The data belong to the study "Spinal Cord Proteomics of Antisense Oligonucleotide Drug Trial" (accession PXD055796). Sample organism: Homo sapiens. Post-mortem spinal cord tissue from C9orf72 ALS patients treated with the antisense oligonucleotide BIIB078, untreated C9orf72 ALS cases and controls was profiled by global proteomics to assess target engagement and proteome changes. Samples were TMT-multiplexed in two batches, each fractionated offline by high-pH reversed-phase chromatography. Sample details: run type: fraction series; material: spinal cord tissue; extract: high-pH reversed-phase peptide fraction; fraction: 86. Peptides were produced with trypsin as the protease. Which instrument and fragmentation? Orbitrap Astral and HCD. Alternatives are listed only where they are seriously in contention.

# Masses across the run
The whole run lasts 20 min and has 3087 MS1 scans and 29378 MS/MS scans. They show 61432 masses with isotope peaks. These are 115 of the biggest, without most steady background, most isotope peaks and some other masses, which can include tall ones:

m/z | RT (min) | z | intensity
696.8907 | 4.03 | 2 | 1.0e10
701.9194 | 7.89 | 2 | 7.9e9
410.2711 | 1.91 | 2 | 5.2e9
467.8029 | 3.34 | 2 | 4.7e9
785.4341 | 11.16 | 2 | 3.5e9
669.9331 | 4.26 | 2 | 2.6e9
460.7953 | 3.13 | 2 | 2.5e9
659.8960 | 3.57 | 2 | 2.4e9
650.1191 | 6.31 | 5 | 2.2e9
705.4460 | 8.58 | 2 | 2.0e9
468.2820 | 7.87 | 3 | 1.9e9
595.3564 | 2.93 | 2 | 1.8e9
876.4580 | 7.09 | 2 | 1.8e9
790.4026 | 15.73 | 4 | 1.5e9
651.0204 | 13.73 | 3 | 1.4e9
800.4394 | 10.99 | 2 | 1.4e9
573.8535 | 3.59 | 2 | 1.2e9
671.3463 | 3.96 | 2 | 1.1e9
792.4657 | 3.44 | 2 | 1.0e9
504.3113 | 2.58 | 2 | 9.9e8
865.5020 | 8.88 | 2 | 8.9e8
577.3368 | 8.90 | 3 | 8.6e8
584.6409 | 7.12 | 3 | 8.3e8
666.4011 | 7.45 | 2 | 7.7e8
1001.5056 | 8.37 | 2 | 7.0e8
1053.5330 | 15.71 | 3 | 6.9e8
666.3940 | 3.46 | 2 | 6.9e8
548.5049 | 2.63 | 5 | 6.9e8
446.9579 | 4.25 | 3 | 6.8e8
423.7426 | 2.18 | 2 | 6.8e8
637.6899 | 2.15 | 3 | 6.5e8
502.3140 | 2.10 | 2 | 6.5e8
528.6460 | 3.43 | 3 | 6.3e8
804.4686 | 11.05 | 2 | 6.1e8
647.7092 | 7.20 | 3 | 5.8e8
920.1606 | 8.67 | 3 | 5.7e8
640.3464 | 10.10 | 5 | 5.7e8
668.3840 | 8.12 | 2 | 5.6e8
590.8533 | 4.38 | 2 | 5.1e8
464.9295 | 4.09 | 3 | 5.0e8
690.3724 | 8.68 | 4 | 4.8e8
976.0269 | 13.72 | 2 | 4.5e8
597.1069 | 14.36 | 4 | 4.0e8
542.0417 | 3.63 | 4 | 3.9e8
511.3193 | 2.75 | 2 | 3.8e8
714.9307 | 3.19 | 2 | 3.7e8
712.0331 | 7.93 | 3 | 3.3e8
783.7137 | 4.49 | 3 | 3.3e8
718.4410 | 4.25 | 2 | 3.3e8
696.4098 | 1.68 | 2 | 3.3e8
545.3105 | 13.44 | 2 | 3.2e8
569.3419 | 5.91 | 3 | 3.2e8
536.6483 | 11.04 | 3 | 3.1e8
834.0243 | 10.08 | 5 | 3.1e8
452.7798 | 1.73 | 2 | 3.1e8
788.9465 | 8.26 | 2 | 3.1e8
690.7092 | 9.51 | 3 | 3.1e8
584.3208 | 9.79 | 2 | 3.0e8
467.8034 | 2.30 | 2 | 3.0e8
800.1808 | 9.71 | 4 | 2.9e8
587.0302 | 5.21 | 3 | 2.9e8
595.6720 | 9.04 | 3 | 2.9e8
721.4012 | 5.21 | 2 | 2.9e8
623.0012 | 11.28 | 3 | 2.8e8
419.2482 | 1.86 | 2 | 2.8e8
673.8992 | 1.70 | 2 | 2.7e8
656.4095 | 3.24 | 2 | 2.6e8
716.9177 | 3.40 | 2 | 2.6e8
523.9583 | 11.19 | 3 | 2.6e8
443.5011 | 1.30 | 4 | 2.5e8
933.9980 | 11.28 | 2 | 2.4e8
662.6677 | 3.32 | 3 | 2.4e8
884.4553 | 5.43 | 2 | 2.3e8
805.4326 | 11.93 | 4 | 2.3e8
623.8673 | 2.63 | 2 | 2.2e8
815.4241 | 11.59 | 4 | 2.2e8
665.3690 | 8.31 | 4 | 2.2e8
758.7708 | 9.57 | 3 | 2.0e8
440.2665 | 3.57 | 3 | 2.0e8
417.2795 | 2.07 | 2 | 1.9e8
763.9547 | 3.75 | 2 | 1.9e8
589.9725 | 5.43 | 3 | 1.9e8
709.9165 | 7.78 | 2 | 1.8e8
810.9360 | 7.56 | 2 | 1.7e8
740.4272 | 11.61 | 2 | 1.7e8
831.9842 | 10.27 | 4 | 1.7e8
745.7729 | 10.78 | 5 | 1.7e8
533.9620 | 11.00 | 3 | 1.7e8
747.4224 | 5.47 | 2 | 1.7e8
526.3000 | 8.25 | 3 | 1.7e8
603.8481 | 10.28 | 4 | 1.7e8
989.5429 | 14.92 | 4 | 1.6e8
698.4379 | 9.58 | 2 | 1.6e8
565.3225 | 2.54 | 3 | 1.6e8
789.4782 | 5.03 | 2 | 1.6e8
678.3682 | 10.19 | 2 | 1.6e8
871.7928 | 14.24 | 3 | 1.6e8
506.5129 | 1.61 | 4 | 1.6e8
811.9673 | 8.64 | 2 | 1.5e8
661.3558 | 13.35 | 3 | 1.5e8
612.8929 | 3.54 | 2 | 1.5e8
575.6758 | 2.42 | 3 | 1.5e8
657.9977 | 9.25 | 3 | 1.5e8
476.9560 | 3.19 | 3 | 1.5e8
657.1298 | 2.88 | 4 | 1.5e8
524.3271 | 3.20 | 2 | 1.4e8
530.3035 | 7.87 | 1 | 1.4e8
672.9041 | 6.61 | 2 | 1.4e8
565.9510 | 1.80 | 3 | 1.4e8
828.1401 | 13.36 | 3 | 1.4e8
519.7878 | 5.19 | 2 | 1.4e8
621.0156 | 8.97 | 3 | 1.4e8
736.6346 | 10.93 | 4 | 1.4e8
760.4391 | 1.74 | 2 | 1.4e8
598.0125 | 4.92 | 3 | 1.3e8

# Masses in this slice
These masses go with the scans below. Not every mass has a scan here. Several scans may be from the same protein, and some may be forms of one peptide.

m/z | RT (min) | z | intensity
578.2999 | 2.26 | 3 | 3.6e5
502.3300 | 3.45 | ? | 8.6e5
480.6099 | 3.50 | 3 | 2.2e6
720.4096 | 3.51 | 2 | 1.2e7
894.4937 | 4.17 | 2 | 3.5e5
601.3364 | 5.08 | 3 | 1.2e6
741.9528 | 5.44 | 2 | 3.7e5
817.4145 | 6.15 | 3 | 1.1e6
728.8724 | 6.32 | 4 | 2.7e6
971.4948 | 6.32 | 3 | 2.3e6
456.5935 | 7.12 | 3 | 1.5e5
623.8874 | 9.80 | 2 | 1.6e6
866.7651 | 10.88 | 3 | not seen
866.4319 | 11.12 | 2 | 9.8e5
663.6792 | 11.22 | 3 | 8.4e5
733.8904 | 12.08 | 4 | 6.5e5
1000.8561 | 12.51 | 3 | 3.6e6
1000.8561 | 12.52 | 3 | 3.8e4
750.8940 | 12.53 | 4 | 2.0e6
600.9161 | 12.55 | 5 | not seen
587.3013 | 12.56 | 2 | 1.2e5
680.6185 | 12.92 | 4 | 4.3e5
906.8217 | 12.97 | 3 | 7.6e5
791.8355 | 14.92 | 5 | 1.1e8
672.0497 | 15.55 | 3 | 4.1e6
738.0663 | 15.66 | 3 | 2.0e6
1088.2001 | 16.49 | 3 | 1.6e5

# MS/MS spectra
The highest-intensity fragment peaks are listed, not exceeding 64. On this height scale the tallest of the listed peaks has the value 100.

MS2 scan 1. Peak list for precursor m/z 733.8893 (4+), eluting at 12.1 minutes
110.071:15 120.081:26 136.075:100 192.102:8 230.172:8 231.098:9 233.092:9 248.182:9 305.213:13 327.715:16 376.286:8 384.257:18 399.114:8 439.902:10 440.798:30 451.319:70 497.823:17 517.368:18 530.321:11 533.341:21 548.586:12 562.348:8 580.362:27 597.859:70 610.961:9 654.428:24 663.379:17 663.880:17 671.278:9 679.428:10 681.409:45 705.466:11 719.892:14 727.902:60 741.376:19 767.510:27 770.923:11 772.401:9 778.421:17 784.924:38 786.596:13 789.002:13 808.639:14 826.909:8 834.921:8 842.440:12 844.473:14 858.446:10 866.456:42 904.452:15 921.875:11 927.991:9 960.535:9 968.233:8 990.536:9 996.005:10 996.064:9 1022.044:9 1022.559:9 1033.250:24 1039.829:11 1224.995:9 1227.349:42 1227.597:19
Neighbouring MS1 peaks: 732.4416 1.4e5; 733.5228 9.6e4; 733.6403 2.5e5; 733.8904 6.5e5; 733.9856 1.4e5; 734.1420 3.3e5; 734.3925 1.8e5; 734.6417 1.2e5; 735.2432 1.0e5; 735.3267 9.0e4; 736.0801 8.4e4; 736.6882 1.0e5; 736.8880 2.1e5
Peak assignments:
mz,ion
110.071,imm(H)
136.075,imm(Y)
231.098,internal-TE
305.213,intact tag
327.715,b3++
376.286,a1
384.257,b4++
440.798,b5++
451.319,y1
497.823,b6++
517.368,b2
533.341,b7++
562.348,y2-H2O
580.362,y2
597.859,b8++
654.428,b3
663.379,b9++
663.880,b9++ isotope
681.409,y3
727.902,b10++
767.510,b4
784.924,b11++
844.473,y4
866.456,b12++
Proposed peptide: (tmtpro)-VIHIINAEMENYEAGVYTEK(tmtpro) picked at isotope +1
Match confidence: 99%
Source protein: Catenin alpha-2 (CTNNA2, P26232)

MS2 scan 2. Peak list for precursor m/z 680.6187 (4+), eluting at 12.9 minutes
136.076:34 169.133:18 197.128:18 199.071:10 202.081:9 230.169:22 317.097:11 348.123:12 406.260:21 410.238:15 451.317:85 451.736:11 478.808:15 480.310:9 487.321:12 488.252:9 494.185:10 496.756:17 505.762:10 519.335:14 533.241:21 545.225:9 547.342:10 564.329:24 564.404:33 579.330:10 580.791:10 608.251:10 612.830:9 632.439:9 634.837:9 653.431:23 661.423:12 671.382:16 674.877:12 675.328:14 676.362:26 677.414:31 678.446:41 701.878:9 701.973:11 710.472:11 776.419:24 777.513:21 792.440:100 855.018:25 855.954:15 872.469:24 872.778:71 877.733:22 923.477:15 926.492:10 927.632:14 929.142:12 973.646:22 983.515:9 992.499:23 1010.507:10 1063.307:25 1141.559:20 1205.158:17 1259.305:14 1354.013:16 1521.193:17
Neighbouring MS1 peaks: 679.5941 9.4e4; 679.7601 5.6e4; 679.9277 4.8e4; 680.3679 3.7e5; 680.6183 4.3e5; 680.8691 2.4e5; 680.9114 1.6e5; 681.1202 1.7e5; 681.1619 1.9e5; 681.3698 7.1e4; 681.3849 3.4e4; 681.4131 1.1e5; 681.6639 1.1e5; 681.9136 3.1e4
Peak assignments:
mz,ion
136.076,imm(Y)
348.123,internal-MSE
406.260,b1
410.238,internal-PVVN
451.317,y1
478.808,y6-NH3++
487.321,y6++
494.185,internal-SEYN
564.329,b3
564.404,y2
661.423,y3-NH3
677.414,b4
678.446,y3
777.513,y4
792.440,b5
923.477,b6
992.499,b7-H2O
1010.507,b7
Proposed peptide: (tmtpro)-TTGLDMSEYNSEIPVVNLK(tmtpro) picked at isotope +1
Match confidence: 99%
Source protein: Reticulon-3 (RTN3, O95197)

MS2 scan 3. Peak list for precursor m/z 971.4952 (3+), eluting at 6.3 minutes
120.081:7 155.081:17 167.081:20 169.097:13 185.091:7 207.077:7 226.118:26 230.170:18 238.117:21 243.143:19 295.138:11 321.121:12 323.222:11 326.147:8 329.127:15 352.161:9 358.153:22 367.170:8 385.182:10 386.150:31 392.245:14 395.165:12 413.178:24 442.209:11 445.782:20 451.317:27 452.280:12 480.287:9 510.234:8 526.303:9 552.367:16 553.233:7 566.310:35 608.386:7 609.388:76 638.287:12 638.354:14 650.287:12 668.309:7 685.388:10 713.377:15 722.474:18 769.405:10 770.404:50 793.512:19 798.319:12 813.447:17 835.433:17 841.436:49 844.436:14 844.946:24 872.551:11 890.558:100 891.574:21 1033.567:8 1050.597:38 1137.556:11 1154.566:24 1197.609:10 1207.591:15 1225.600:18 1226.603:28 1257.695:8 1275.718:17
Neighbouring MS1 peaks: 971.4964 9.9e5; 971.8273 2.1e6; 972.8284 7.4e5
Peak assignments:
mz,ion
120.081,imm(F)
155.081,internal-PG
167.081,internal-PS-H2O
169.097,internal-AP
185.091,internal-PS
226.118,internal-APG
326.147,internal-PGGGG
329.127,internal-AC(cam)P
386.150,internal-PGAC(cam)
392.245,b1
413.178,internal-PGGGGS
442.209,internal-C(cam)PAL
445.782,y6++
451.317,y1
552.367,y2
566.310,b3
609.388,y3
638.354,y10++
685.388,a4
713.377,b4
722.474,y4
770.404,b5
793.512,y5
835.433,y16-H2O++
841.436,b6
844.436,y16++
844.946,y16++ isotope
872.551,y6-H2O
890.558,y6
1033.567,y7-NH3
1050.597,y7
1154.566,b9
1197.609,a10
1207.591,b10-H2O
1225.600,b10
1257.695,y10-H2O
1275.718,y10
Proposed peptide: (tmtpro)-SSSFGAEPSAPGGGGSPGAC(cam)PALGTK(tmtpro)
Match confidence: 99%
Source protein: Reticulon-3 (RTN3, O95197)

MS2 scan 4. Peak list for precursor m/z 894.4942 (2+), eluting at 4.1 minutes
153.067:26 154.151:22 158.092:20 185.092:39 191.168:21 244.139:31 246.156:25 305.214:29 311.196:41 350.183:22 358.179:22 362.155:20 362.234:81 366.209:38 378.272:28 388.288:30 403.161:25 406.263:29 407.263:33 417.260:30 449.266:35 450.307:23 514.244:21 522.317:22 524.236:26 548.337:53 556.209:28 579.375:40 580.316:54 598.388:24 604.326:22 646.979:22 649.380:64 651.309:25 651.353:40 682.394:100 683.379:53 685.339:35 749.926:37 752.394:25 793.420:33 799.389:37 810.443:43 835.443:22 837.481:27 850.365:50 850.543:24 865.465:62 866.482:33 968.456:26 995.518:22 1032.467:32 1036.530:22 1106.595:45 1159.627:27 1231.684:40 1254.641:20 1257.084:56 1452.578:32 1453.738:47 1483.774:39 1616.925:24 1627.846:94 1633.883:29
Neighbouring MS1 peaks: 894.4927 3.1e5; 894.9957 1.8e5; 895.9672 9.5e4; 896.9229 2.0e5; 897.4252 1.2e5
Peak assignments:
mz,ion
305.214,intact tag
362.234,b1
449.266,b2
548.337,b3
649.380,b4
682.394,y3
793.420,y4-NH3
810.443,y4
865.465,b6
1106.595,b8
1159.627,b9-H2O
Proposed peptide: (tmtpro)-GSVTESLQAC(cam)K(tmtpro)
Match confidence: 65%
Close rivals: (tmtpro)-GSVTESIQAC(cam)K(tmtpro) - 35%
Source protein: Alpha-enolase (ENO1, P06733) (or a close relative)

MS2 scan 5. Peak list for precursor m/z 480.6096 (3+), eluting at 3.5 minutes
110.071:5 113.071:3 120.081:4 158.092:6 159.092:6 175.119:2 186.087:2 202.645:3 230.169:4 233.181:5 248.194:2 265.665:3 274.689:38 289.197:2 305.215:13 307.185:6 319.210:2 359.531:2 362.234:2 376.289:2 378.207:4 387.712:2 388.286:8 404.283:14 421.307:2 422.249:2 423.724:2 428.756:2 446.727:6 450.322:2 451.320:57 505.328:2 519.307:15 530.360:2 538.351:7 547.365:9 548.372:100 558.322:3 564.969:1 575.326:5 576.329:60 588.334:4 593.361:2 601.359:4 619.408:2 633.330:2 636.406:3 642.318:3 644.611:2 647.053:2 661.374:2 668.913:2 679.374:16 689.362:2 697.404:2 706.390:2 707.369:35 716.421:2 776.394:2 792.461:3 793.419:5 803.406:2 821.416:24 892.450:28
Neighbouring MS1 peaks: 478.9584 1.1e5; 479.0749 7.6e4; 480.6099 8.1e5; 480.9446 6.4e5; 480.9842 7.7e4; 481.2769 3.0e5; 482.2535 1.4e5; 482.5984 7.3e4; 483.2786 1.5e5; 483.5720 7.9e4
Peak assignments:
mz,ion
158.092,internal-NA-CO
186.087,internal-NA
274.689,y2++
305.215,intact tag
376.289,a1
404.283,b1
451.320,y1
519.307,b2
530.360,y2-H2O
548.372,y2
558.322,b3-H2O
576.329,b3
619.408,y3
679.374,a4
689.362,b4-H2O
707.369,b4
716.421,y4-NH3
793.419,a5
803.406,b5-H2O
821.416,b5
892.450,b6
Proposed peptide: (tmtpro)-VDGMNAPK(tmtpro)
Match confidence: 99%
Source protein: Eukaryotic translation initiation factor 4B (EIF4B, P23588)

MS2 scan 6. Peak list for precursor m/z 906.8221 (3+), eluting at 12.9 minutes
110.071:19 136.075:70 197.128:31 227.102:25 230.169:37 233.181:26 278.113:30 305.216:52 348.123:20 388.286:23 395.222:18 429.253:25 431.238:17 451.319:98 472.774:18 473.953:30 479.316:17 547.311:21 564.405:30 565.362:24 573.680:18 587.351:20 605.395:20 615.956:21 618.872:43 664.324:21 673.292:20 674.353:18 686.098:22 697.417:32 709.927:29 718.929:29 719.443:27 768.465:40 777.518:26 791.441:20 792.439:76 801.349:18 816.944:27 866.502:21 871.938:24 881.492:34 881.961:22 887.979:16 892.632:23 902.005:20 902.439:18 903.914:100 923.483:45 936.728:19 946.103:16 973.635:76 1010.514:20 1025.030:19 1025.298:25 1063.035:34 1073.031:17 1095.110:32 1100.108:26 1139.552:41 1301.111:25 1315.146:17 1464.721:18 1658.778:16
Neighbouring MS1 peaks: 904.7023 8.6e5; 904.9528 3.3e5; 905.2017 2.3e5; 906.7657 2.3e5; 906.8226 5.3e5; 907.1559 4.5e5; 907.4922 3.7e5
Peak assignments:
mz,ion
136.075,imm(Y)
305.216,intact tag
348.123,internal-MSE
451.319,y1
479.316,a2
564.405,y2
777.518,y4
792.439,b5
923.483,b6
973.635,y6
1010.514,b7
1139.552,b8
Proposed peptide: (tmtpro)-TTGLDMSEYNSEIPVVNLK(tmtpro)
Match confidence: 90%
Source protein: Reticulon-3 (RTN3, O95197)

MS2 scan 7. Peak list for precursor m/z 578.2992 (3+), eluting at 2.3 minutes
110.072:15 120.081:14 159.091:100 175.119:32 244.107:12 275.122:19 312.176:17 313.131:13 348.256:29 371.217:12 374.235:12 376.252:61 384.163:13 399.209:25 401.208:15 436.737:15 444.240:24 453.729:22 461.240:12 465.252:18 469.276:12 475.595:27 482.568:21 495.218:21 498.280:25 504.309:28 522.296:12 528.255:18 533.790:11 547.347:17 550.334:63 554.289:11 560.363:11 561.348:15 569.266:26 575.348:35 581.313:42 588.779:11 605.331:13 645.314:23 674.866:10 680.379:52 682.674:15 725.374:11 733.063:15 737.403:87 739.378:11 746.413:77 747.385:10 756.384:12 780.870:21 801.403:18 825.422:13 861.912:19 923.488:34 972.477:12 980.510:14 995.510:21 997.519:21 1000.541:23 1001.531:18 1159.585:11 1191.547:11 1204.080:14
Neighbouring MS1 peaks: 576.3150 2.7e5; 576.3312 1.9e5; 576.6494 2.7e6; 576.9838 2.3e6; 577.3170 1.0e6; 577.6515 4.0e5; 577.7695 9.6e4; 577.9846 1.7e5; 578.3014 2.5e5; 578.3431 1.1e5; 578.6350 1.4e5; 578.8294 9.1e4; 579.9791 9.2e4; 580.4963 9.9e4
Peak assignments:
mz,ion
110.072,imm(H)
159.091,imm(W)
175.119,y1
312.176,y2
348.256,a1
376.252,b1
399.209,y3
401.208,y7++
498.280,y4
504.309,b2
547.347,a3
575.348,b3
581.313,y5-CH4SO
645.314,y5
680.379,y6-CH4SO
737.403,y7-CH4SO
746.413,b5
801.403,y7
923.488,y8-CH4SO
972.477,b7-NH3
980.510,y9-CH4SO
Proposed peptide: (tmtpro)-AQANGWGVM(ox)VSHR
Match confidence: 99%
Source protein: Alpha-enolase (ENO1, P06733)

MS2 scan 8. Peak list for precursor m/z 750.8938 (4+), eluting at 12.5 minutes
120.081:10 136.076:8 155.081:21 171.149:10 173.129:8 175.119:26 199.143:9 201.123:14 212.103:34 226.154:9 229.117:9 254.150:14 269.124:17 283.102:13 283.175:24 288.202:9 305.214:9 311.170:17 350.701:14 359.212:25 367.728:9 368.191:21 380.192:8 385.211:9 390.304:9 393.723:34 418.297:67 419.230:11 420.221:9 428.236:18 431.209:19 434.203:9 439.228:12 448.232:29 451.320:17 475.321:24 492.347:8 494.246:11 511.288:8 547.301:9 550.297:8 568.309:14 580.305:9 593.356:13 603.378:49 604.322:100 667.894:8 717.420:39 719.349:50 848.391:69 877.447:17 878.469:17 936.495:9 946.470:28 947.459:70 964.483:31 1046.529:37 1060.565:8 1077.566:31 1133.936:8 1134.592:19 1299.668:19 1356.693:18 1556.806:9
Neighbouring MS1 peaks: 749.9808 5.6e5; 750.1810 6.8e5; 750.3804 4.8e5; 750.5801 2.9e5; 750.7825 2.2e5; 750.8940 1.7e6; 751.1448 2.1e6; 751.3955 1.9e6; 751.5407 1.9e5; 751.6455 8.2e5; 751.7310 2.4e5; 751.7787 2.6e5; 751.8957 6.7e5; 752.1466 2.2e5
Peak assignments:
mz,ion
155.081,internal-GP
171.149,internal-VV-CO
173.129,internal-SI-CO
175.119,y1
199.143,internal-VV
201.123,internal-SI
212.103,internal-PN
229.117,internal-VE
254.150,internal-PGV
269.124,internal-GPN
288.202,y2
305.214,intact tag
311.170,internal-PNV
368.191,internal-GPNV
390.304,a1
418.297,b1
431.209,y3-NH3
448.232,y3
475.321,b2
511.288,internal-PNVSL
547.301,y4
568.309,internal-PNVSLG
603.378,b3
604.322,y5
717.420,b4
719.349,y6
848.391,y7
877.447,b5
946.470,b6-H2O
947.459,y8
964.483,b6
1046.529,y9
1077.566,b7
1134.592,b8
1299.668,y12
1356.693,y13
1556.806,y15
Proposed peptide: (tmtpro)-IGQNC(cam)SIGPNVSLGPGVVVEDGVC(cam)IR
Match confidence: 99%
Source protein: Mannose-1-phosphate guanylyltransferase catalytic subunit beta (GMPPB, Q9Y5P6)

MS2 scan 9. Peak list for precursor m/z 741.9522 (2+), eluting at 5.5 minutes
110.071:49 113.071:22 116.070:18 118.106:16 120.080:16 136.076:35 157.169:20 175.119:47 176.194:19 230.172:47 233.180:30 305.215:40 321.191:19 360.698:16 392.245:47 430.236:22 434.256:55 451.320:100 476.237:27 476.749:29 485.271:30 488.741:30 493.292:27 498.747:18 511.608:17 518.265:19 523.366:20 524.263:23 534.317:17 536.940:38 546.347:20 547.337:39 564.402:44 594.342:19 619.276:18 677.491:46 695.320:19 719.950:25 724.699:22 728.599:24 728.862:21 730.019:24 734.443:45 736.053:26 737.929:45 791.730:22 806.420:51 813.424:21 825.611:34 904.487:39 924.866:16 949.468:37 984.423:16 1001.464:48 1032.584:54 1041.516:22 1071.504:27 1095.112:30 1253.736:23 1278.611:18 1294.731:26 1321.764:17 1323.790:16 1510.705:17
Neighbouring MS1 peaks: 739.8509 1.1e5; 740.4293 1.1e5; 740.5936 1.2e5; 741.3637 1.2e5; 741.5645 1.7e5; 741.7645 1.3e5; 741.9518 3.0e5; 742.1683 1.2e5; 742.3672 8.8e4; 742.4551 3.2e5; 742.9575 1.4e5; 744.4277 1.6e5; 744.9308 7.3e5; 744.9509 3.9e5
Peak assignments:
mz,ion
305.215,intact tag
392.245,b1
451.320,y1
493.292,b2
564.402,y2
594.342,b3
677.491,y3
806.420,b5
1032.584,b7
Proposed peptide: (tmtpro)-STTPDLIK(tmtpro)
Match confidence: 98%
Source protein: Bridge-like lipid transfer protein family member 1 (BLTP1, Q2LD37)

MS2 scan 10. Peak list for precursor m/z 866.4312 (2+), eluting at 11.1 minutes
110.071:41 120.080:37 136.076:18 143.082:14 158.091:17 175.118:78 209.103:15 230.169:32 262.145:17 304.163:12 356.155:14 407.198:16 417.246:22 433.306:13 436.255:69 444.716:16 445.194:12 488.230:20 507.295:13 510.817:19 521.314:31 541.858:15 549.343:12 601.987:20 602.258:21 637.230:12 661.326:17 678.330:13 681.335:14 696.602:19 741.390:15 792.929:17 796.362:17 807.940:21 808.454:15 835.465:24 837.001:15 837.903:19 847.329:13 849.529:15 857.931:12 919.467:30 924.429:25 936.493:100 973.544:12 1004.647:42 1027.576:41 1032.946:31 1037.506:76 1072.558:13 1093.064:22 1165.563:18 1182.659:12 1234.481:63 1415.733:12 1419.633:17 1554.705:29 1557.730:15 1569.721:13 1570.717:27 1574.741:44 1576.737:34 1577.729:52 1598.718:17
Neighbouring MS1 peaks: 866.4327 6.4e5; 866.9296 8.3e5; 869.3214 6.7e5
Peak assignments:
mz,ion
120.080,imm(F)
158.091,y1-NH3
175.118,y1
304.163,y2
417.246,y3
436.255,b1
678.330,y5-NH3
681.335,b3
796.362,b4
919.467,y7-NH3
924.429,b5
936.493,y7
1037.506,b6
1165.563,y9
1557.730,b10
Proposed peptide: (tmtpro)-MMNDQLMFLER
Match confidence: 99%
Source protein: Glutamate carboxypeptidase 2 (FOLH1, Q04609) (or a close relative)

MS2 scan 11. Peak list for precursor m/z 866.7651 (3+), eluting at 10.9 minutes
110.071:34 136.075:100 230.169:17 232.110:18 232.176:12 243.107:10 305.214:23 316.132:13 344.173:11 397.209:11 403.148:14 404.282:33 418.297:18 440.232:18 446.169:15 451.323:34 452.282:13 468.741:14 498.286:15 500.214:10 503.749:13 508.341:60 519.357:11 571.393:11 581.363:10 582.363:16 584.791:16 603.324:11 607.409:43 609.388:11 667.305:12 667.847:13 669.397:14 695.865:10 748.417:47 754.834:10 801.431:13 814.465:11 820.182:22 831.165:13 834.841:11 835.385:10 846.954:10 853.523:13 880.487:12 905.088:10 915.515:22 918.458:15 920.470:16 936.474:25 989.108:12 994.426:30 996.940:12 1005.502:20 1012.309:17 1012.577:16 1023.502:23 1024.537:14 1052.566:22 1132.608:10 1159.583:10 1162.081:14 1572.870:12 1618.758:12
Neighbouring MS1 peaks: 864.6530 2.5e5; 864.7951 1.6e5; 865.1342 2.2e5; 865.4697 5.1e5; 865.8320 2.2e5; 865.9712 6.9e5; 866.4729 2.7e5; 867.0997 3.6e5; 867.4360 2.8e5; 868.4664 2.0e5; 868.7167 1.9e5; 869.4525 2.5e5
Peak assignments:
mz,ion
136.075,imm(Y)
305.214,intact tag
404.282,b1
446.169,internal-AENM
451.323,y1
508.341,y2
607.409,y3
748.417,b5
918.458,b7-H2O
936.474,b7
1005.502,b8-H2O
1023.502,b8
1052.566,y7
Proposed peptide: (tmtpro)-VTAGDMGSYTC(cam)VAENMVGK(tmtpro)
Match confidence: 90%
Source protein: Roundabout homolog 1 (ROBO1, Q9Y6N7)

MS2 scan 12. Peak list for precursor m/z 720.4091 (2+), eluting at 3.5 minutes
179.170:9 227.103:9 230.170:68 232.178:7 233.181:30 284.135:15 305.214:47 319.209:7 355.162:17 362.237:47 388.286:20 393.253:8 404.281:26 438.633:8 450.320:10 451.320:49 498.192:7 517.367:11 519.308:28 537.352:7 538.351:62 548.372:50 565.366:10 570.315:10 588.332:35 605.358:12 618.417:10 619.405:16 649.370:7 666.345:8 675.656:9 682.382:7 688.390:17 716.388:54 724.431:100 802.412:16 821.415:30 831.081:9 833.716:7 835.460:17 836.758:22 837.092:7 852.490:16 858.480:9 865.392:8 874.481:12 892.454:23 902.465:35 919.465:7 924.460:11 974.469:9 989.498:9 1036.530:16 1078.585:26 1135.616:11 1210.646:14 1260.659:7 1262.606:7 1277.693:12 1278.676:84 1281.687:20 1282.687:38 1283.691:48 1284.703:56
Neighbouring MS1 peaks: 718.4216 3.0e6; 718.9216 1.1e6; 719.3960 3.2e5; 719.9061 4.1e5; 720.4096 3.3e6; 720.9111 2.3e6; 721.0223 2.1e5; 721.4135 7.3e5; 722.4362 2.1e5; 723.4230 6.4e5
Same neutral mass as scan 5, in a different charge state and at about the same time. Recurring here: that scan's b1, b2, b5, b6, y1, y2 and y3.
Peak assignments:
mz,ion
305.214,intact tag
404.281,b1
451.320,y1
519.308,b2
548.372,y2
619.405,y3
821.415,b5
892.454,b6
989.498,b7
1036.530,y7
Proposed peptide: (tmtpro)-VDGMNAPK(tmtpro)
Match confidence: 99%
Source protein: Eukaryotic translation initiation factor 4B (EIF4B, P23588)

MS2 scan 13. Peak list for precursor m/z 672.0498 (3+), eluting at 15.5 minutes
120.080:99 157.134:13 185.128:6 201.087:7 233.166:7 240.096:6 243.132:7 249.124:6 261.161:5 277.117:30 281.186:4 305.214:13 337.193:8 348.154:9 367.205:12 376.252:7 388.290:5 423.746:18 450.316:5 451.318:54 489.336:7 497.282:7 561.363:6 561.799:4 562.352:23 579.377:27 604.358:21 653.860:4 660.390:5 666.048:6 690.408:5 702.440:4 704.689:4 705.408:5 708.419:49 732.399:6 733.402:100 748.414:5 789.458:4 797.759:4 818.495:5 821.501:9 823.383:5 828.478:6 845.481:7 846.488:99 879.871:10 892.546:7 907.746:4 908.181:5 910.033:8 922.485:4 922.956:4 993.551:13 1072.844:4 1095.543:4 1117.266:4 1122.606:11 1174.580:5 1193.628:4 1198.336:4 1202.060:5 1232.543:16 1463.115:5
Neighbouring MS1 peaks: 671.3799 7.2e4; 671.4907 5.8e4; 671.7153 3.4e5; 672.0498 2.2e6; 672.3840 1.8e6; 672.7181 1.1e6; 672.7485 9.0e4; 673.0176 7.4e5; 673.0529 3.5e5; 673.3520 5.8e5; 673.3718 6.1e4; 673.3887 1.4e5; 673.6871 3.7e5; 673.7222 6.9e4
Peak assignments:
mz,ion
120.080,imm(F)
157.134,internal-AI-CO
185.128,internal-AI
201.087,internal-EA
233.166,internal-LF-CO
243.132,internal-EL
249.124,internal-FE-CO
261.161,internal-LF
277.117,internal-FE
305.214,intact tag
348.154,internal-FEA
376.252,b1
451.318,y1
489.336,b2
561.363,y2-H2O
562.352,y2-NH3
579.377,y2
604.358,b3
666.048,parent-H2O+++
690.408,y3-H2O
705.408,a4
708.419,y3
733.402,b4
818.495,a5
821.501,y4
828.478,b5-H2O
846.488,b5
892.546,y5
993.551,b6
1122.606,b7
1193.628,b8
Proposed peptide: (tmtpro)-ALDELFEAIEQK(tmtpro)
Match confidence: 99%
Source protein: Inverted formin-2 (INF2, Q27J81)

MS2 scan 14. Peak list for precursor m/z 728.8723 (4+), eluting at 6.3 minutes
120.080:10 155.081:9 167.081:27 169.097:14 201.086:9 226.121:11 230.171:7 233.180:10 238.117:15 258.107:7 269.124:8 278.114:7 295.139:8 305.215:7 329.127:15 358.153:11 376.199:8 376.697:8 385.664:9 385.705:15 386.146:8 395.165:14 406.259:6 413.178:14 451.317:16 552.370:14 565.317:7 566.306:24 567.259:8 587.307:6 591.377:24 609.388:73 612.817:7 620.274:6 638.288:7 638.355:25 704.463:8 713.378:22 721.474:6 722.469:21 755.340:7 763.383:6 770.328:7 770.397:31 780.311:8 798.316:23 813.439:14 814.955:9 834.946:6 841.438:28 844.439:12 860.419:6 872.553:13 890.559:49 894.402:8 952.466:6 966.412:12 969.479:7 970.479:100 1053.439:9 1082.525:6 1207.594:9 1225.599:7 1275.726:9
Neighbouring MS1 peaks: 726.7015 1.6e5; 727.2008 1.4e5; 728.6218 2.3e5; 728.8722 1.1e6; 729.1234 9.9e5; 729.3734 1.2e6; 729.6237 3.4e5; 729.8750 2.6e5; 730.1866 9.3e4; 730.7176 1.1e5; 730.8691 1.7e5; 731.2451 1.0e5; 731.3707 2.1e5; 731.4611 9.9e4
The same neutral mass as scan 3, in a different charge state and at about the same time. The peaks in common include that scan's b10, y1, y2, y3, y4, y6, y10++ and y16++.
Peak assignments:
mz,ion
120.080,imm(F)
155.081,internal-PG
169.097,internal-AP
201.086,internal-AE
258.107,internal-GAE
269.124,internal-PGGG
305.215,intact tag
329.127,internal-AC(cam)P
386.146,internal-PGAC(cam)
413.178,internal-PGGGGS
451.317,y1
552.370,y2
566.306,b3
591.377,y3-H2O
609.388,y3
638.355,y10++
704.463,y4-H2O
713.378,b4
722.469,y4
770.397,b5
813.439,a6
841.438,b6
844.439,y16++
872.553,y6-H2O
890.559,y6
952.466,b7-H2O
970.479,b7
1207.594,b10-H2O
1225.599,b10
Proposed peptide: (tmtpro)-SSSFGAEPSAPGGGGSPGAC(cam)PALGTK(tmtpro)
Match confidence: 90%
Source protein: Reticulon-3 (RTN3, O95197)

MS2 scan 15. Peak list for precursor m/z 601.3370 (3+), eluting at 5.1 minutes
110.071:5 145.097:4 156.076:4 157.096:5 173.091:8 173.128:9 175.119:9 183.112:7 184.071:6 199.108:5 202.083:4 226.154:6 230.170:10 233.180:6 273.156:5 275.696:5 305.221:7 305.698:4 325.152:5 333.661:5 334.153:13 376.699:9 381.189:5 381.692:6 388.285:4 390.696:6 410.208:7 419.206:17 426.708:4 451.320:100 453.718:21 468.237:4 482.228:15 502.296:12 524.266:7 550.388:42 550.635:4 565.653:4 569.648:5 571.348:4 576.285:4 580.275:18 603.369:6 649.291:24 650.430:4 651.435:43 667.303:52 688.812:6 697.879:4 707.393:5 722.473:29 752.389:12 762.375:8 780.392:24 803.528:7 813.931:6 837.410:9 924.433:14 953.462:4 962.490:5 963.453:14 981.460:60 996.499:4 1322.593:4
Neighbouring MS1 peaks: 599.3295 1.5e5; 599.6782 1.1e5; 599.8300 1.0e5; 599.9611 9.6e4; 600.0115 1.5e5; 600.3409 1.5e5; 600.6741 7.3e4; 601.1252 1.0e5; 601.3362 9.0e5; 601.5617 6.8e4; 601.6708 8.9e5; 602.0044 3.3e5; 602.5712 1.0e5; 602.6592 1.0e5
Peak assignments:
mz,ion
145.097,internal-AT-CO
157.096,internal-GV
173.091,internal-AT
184.071,internal-GSG-H2O
202.083,internal-GSG
275.696,y2++
451.320,y1
550.388,y2
580.275,b2
649.291,b3-H2O
651.435,y3
667.303,b3
722.473,y4
752.389,a4
762.375,b4-H2O
780.392,b4
803.528,y5-H2O
837.410,b5
924.433,b6
953.462,a7
963.453,b7-H2O
981.460,b7
Proposed peptide: (tmtpro)-C(cam)DSLGSGVATVK(tmtpro)
Match confidence: 99%
Source protein: Reticulon-3 (RTN3, O95197)

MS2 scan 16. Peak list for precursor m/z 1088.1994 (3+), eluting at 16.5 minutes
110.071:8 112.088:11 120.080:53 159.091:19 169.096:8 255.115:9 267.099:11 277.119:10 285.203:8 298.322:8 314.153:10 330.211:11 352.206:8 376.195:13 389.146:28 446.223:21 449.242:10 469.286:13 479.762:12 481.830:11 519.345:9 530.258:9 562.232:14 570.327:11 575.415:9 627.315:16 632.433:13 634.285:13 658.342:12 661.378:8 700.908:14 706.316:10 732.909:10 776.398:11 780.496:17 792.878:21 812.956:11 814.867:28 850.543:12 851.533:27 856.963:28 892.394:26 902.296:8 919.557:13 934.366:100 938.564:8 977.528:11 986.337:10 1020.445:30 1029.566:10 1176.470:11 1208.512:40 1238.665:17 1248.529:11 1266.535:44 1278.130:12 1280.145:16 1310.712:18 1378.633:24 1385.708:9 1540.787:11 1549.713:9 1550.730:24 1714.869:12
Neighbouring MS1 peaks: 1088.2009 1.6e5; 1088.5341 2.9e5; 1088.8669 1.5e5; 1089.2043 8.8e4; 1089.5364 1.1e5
Peak assignments:
mz,ion
112.088,imm(R-NH3)
120.080,imm(F)
159.091,imm(W)
376.195,y3
389.146,internal-SWD
519.345,b2
632.433,b3
634.285,y5
850.543,b5
919.557,b6-H2O
1020.445,y8
1208.512,y10
1238.665,b8
1248.529,y11-NH3
1378.633,y12
1714.869,b12
Proposed peptide: (tmtpro)-TILFASWDAEEFGLLGSTEWAEENSR
Match confidence: 90%
Source protein: Glutamate carboxypeptidase 2 (FOLH1, Q04609)

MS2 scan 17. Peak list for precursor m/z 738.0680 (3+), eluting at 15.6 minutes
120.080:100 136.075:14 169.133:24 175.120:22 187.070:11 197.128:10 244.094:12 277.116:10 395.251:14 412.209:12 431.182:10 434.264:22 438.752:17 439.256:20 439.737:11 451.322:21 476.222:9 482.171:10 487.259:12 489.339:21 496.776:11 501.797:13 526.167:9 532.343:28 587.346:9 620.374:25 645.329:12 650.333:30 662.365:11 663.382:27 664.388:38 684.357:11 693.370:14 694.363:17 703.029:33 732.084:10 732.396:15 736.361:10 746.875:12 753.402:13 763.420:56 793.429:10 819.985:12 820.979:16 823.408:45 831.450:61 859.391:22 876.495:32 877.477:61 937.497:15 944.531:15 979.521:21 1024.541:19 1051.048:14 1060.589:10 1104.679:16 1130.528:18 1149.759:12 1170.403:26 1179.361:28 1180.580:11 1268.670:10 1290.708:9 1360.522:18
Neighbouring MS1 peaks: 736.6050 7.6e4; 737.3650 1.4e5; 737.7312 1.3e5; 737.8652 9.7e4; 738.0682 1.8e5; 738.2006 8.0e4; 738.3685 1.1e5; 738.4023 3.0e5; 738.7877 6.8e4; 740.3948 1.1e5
Peak assignments:
mz,ion
120.080,imm(F)
175.120,y1
489.339,b2
620.374,b3
732.396,parent-NH3+++
831.450,y8
877.477,b5
944.531,y9
1024.541,b6
1268.670,b8
Proposed peptide: (tmtpro)-LAMQEFMILPVGAANFR
Match confidence: 90%
Source protein: Alpha-enolase (ENO1, P06733)

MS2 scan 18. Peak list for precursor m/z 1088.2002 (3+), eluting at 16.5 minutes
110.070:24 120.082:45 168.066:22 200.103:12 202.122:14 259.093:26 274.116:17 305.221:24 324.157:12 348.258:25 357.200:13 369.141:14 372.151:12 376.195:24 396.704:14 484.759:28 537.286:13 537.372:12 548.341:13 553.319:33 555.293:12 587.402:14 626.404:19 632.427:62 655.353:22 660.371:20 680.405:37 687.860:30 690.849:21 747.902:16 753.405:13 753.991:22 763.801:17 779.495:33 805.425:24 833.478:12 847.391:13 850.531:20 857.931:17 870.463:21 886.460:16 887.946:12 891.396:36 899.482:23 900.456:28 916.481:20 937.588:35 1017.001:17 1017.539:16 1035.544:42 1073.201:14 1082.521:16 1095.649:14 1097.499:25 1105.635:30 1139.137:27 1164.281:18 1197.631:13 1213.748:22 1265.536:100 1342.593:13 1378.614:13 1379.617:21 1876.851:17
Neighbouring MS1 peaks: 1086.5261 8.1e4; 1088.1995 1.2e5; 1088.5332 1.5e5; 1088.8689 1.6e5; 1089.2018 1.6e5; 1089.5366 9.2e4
The same precursor as scan 16 and at about the same time. Recurring here: scan 16's b3, b5, y3 and y12.
Peak assignments:
mz,ion
120.082,imm(F)
376.195,y3
632.427,b3
779.495,b4
850.531,b5
891.396,y7
1082.521,parent-NH3+++
1105.635,b7-H2O
1265.536,y11
1378.614,y12
1379.617,y12 isotope
Proposed peptide: (tmtpro)-TILFASWDAEEFGLLGSTEWAEENSR
Match confidence: 90%
Source protein: Glutamate carboxypeptidase 2 (FOLH1, Q04609)

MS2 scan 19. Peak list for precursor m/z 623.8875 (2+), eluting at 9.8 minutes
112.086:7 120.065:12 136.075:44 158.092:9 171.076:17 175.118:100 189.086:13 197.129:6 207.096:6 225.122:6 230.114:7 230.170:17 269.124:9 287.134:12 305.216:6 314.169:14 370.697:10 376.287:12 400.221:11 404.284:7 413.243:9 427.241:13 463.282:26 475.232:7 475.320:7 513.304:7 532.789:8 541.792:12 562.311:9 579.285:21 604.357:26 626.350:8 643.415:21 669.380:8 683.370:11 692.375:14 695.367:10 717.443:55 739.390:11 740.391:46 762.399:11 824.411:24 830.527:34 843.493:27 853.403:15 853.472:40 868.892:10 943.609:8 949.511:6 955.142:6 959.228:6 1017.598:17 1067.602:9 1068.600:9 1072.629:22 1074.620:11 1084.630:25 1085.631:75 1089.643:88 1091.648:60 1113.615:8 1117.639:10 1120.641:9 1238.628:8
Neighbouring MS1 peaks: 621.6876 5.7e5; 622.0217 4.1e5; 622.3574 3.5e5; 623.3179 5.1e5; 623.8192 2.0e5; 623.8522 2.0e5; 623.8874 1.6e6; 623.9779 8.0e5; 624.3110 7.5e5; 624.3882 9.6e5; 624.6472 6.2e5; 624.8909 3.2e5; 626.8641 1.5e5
Peak assignments:
mz,ion
112.086,imm(R-NH3)
158.092,y1-NH3
175.118,y1
287.134,y2-NH3
305.216,intact tag
314.169,internal-AEL
376.287,a1
400.221,y3-NH3
404.284,b1
413.243,y7-H2O++
475.320,b2
513.304,y4-NH3
604.357,b3
643.415,y5
717.443,b4
830.527,b5
843.493,y7
943.609,b6
Proposed peptide: (tmtpro)-VAELLLER
Match confidence: 99%
Source protein: Ankyrin-1 (ANK1, P16157) (or a close relative)

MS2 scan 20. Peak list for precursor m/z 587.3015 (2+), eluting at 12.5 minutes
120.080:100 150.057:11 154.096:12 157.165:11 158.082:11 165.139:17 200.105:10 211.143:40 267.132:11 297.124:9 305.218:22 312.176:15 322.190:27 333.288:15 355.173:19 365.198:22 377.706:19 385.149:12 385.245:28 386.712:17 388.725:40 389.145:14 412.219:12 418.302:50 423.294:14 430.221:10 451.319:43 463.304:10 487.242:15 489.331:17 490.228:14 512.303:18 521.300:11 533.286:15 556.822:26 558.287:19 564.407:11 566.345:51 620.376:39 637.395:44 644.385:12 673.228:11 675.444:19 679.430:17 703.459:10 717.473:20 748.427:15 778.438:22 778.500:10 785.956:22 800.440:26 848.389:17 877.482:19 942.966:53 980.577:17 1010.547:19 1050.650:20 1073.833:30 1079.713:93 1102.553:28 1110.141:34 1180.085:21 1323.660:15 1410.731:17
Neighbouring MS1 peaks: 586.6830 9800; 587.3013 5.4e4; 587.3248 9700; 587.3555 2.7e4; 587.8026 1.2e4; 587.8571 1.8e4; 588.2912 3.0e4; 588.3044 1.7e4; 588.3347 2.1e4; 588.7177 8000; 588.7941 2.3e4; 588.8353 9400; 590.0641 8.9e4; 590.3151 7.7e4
Relative to scan 17, this peptide measures about 1038.59 Da lighter. Shared peaks include scan 17's b2, b3 and b5.
Peak assignments:
mz,ion
120.080,imm(F)
150.057,y1
297.124,y2
418.302,b1
489.331,b2
620.376,b3
748.427,b4
877.482,b5
Proposed peptide: (tmtpro)-LAMQEFM
Match confidence: 70%
Source protein: Alpha-enolase (ENO1, P06733) (or a close relative), if the peptide is right

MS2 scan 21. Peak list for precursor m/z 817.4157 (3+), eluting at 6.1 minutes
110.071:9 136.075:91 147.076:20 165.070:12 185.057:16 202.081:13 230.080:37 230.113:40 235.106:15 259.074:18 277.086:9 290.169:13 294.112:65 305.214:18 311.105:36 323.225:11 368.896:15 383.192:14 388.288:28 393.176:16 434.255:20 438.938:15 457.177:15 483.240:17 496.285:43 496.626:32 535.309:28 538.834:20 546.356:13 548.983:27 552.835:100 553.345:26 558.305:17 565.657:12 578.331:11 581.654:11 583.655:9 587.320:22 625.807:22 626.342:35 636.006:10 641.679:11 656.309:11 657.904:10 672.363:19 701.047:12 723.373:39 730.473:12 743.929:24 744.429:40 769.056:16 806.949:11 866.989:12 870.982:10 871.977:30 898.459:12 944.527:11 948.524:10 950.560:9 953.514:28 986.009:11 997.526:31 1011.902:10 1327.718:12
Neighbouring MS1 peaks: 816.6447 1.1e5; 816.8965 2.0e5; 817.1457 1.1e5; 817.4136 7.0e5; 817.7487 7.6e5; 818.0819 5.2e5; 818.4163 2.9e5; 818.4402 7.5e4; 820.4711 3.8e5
Peak assignments:
mz,ion
110.071,imm(H)
136.075,imm(Y)
147.076,y1
230.113,y2-CH4SO
277.086,y2-NH3
294.112,y2
305.214,intact tag
383.192,internal-PLGD
393.176,y3-CH4SO
434.255,b1
457.177,y3
535.309,b2
552.835,b4++
657.904,b6++
672.363,b3
743.929,b8++
744.429,b8++ isotope
871.977,b10-NH3++
953.514,b11-NH3++
997.526,b12++
Proposed peptide: (tmtpro)-ETHK(tmtpro)PLGDWSYAYM(ox)Q
Match confidence: 99%
Source protein: Delta-1-pyrroline-5-carboxylate dehydrogenase, mitochondrial (ALDH4A1, P30038)

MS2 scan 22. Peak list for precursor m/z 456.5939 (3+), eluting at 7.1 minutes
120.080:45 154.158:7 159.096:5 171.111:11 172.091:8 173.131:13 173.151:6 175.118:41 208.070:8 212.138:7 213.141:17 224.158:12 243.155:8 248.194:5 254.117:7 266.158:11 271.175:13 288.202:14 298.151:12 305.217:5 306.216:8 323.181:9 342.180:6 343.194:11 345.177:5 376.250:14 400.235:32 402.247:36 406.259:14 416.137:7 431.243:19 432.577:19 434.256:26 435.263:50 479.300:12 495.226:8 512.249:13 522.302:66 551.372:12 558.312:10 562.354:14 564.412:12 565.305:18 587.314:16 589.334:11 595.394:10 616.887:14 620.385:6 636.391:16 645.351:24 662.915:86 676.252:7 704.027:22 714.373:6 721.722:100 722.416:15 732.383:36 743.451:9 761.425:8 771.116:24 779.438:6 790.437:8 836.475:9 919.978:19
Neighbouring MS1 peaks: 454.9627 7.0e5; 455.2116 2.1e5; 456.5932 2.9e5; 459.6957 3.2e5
Peak assignments:
mz,ion
120.080,imm(F)
175.118,y1
271.175,y2-NH3
288.202,y2
345.177,internal-GSLS
406.259,a1
434.256,b1
522.302,y4
645.351,b4
714.373,b5-H2O
722.416,y6
732.383,b5
761.425,y7-H2O
779.438,y7
Proposed peptide: (tmtpro)-EPGGSLSFLR picked at isotope +1
Match confidence: 99%
Source protein: Ankyrin-1 (ANK1, P16157)

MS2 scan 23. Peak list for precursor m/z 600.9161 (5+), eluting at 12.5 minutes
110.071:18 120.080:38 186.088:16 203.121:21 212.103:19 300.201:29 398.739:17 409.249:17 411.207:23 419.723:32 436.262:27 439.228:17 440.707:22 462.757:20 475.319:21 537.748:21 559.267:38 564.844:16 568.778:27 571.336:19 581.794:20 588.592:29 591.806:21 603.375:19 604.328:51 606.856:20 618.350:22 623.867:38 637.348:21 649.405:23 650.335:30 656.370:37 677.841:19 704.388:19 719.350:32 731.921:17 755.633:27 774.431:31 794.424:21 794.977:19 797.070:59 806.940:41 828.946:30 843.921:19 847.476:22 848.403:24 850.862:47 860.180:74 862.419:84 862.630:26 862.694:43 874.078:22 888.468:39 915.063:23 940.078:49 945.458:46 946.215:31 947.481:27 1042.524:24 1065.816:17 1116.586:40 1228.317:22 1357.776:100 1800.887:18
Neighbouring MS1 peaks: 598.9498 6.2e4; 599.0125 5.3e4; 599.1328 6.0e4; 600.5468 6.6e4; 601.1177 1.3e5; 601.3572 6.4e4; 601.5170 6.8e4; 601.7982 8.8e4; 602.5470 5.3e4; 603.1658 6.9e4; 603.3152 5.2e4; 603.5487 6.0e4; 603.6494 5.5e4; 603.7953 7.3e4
Same neutral mass as scan 8, at another charge and at about the same time. The peaks in common include that scan's b2, b3, y5, y6 and y7.
Peak assignments:
mz,ion
475.319,b2
603.375,b3
604.328,y5
650.335,y12++
719.350,y6
848.403,y7
1116.586,b8-H2O
Proposed peptide: (tmtpro)-IGQNC(cam)SIGPNVSLGPGVVVEDGVC(cam)IR
Match confidence: 60%
Source protein: Mannose-1-phosphate guanylyltransferase catalytic subunit beta (GMPPB, Q9Y5P6), if the peptide is right

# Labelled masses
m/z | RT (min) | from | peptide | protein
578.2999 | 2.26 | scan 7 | (tmtpro)-AQANGWGVM(ox)VSHR | ENO1
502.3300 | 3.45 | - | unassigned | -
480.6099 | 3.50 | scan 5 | (tmtpro)-VDGMNAPK(tmtpro) | EIF4B
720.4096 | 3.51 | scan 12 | (tmtpro)-VDGMNAPK(tmtpro) | EIF4B
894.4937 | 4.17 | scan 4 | (tmtpro)-GSVTESLQAC(cam)K(tmtpro) (I or L uncertain) | ENO1 (or a close relative)
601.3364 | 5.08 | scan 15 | (tmtpro)-C(cam)DSLGSGVATVK(tmtpro) | RTN3
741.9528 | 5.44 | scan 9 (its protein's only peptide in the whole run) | (tmtpro)-STTPDLIK(tmtpro) | BLTP1 (rests on one peptide)
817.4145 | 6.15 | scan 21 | (tmtpro)-ETHK(tmtpro)PLGDWSYAYM(ox)Q | ALDH4A1
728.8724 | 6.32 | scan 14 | (tmtpro)-SSSFGAEPSAPGGGGSPGAC(cam)PALGTK(tmtpro) | RTN3
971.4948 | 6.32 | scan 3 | (tmtpro)-SSSFGAEPSAPGGGGSPGAC(cam)PALGTK(tmtpro) | RTN3
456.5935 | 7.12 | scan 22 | (tmtpro)-EPGGSLSFLR picked at isotope +1 | ANK1
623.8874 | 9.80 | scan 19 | (tmtpro)-VAELLLER | ANK1 (or a close relative)
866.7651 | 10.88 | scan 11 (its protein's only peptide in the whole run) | (tmtpro)-VTAGDMGSYTC(cam)VAENMVGK(tmtpro) | ROBO1 (rests on one peptide)
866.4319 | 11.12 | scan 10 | (tmtpro)-MMNDQLMFLER | FOLH1 (or a close relative)
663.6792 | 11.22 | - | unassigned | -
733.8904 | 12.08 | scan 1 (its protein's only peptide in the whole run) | (tmtpro)-VIHIINAEMENYEAGVYTEK(tmtpro) picked at isotope +1 | CTNNA2 (rests on one peptide)
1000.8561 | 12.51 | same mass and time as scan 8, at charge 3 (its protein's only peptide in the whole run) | (tmtpro)-IGQNC(cam)SIGPNVSLGPGVVVEDGVC(cam)IR | GMPPB (rests on one peptide)
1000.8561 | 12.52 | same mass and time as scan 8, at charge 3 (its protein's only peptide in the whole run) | (tmtpro)-IGQNC(cam)SIGPNVSLGPGVVVEDGVC(cam)IR | GMPPB (rests on one peptide)
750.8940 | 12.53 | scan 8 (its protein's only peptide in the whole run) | (tmtpro)-IGQNC(cam)SIGPNVSLGPGVVVEDGVC(cam)IR | GMPPB (rests on one peptide)
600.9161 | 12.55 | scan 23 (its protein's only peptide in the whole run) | (tmtpro)-IGQNC(cam)SIGPNVSLGPGVVVEDGVC(cam)IR (uncertain) | GMPPB, if the peptide is right (rests on one peptide)
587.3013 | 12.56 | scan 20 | (tmtpro)-LAMQEFM (uncertain) | ENO1 (or a close relative), if the peptide is right
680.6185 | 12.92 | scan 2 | (tmtpro)-TTGLDMSEYNSEIPVVNLK(tmtpro) picked at isotope +1 | RTN3
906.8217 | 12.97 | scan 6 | (tmtpro)-TTGLDMSEYNSEIPVVNLK(tmtpro) | RTN3
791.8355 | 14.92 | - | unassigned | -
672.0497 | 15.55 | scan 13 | (tmtpro)-ALDELFEAIEQK(tmtpro) | INF2
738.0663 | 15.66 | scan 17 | (tmtpro)-LAMQEFMILPVGAANFR | ENO1
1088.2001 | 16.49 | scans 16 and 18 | (tmtpro)-TILFASWDAEEFGLLGSTEWAEENSR | FOLH1

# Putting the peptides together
- Scans 2, 3, 6, 14 and 15: 3 peptides of Reticulon-3 (RTN3, O95197). These scans cover residues 15-40, 362-380 and 458-469 of its 1032 residues.
- Scans 4, 7 and 17: 3 peptides of Alpha-enolase (ENO1, P06733). These scans cover residues 163-179, 348-358 and 360-372 of its 434 residues. 1 of the peptides could also come from a close relative. Scan 20 may belong here too.
- Scans 10, 16 and 18: 2 peptides of Glutamate carboxypeptidase 2 (FOLH1, Q04609). These scans cover residues 415-440 and 663-673 of its 750 residues. 1 of the peptides could also come from a close relative.
- Scans 19 and 22: 2 peptides of Ankyrin-1 (ANK1, P16157). These scans cover residues 551-558 and 1335-1344 of its 1881 residues. 1 of the peptides could also come from a close relative.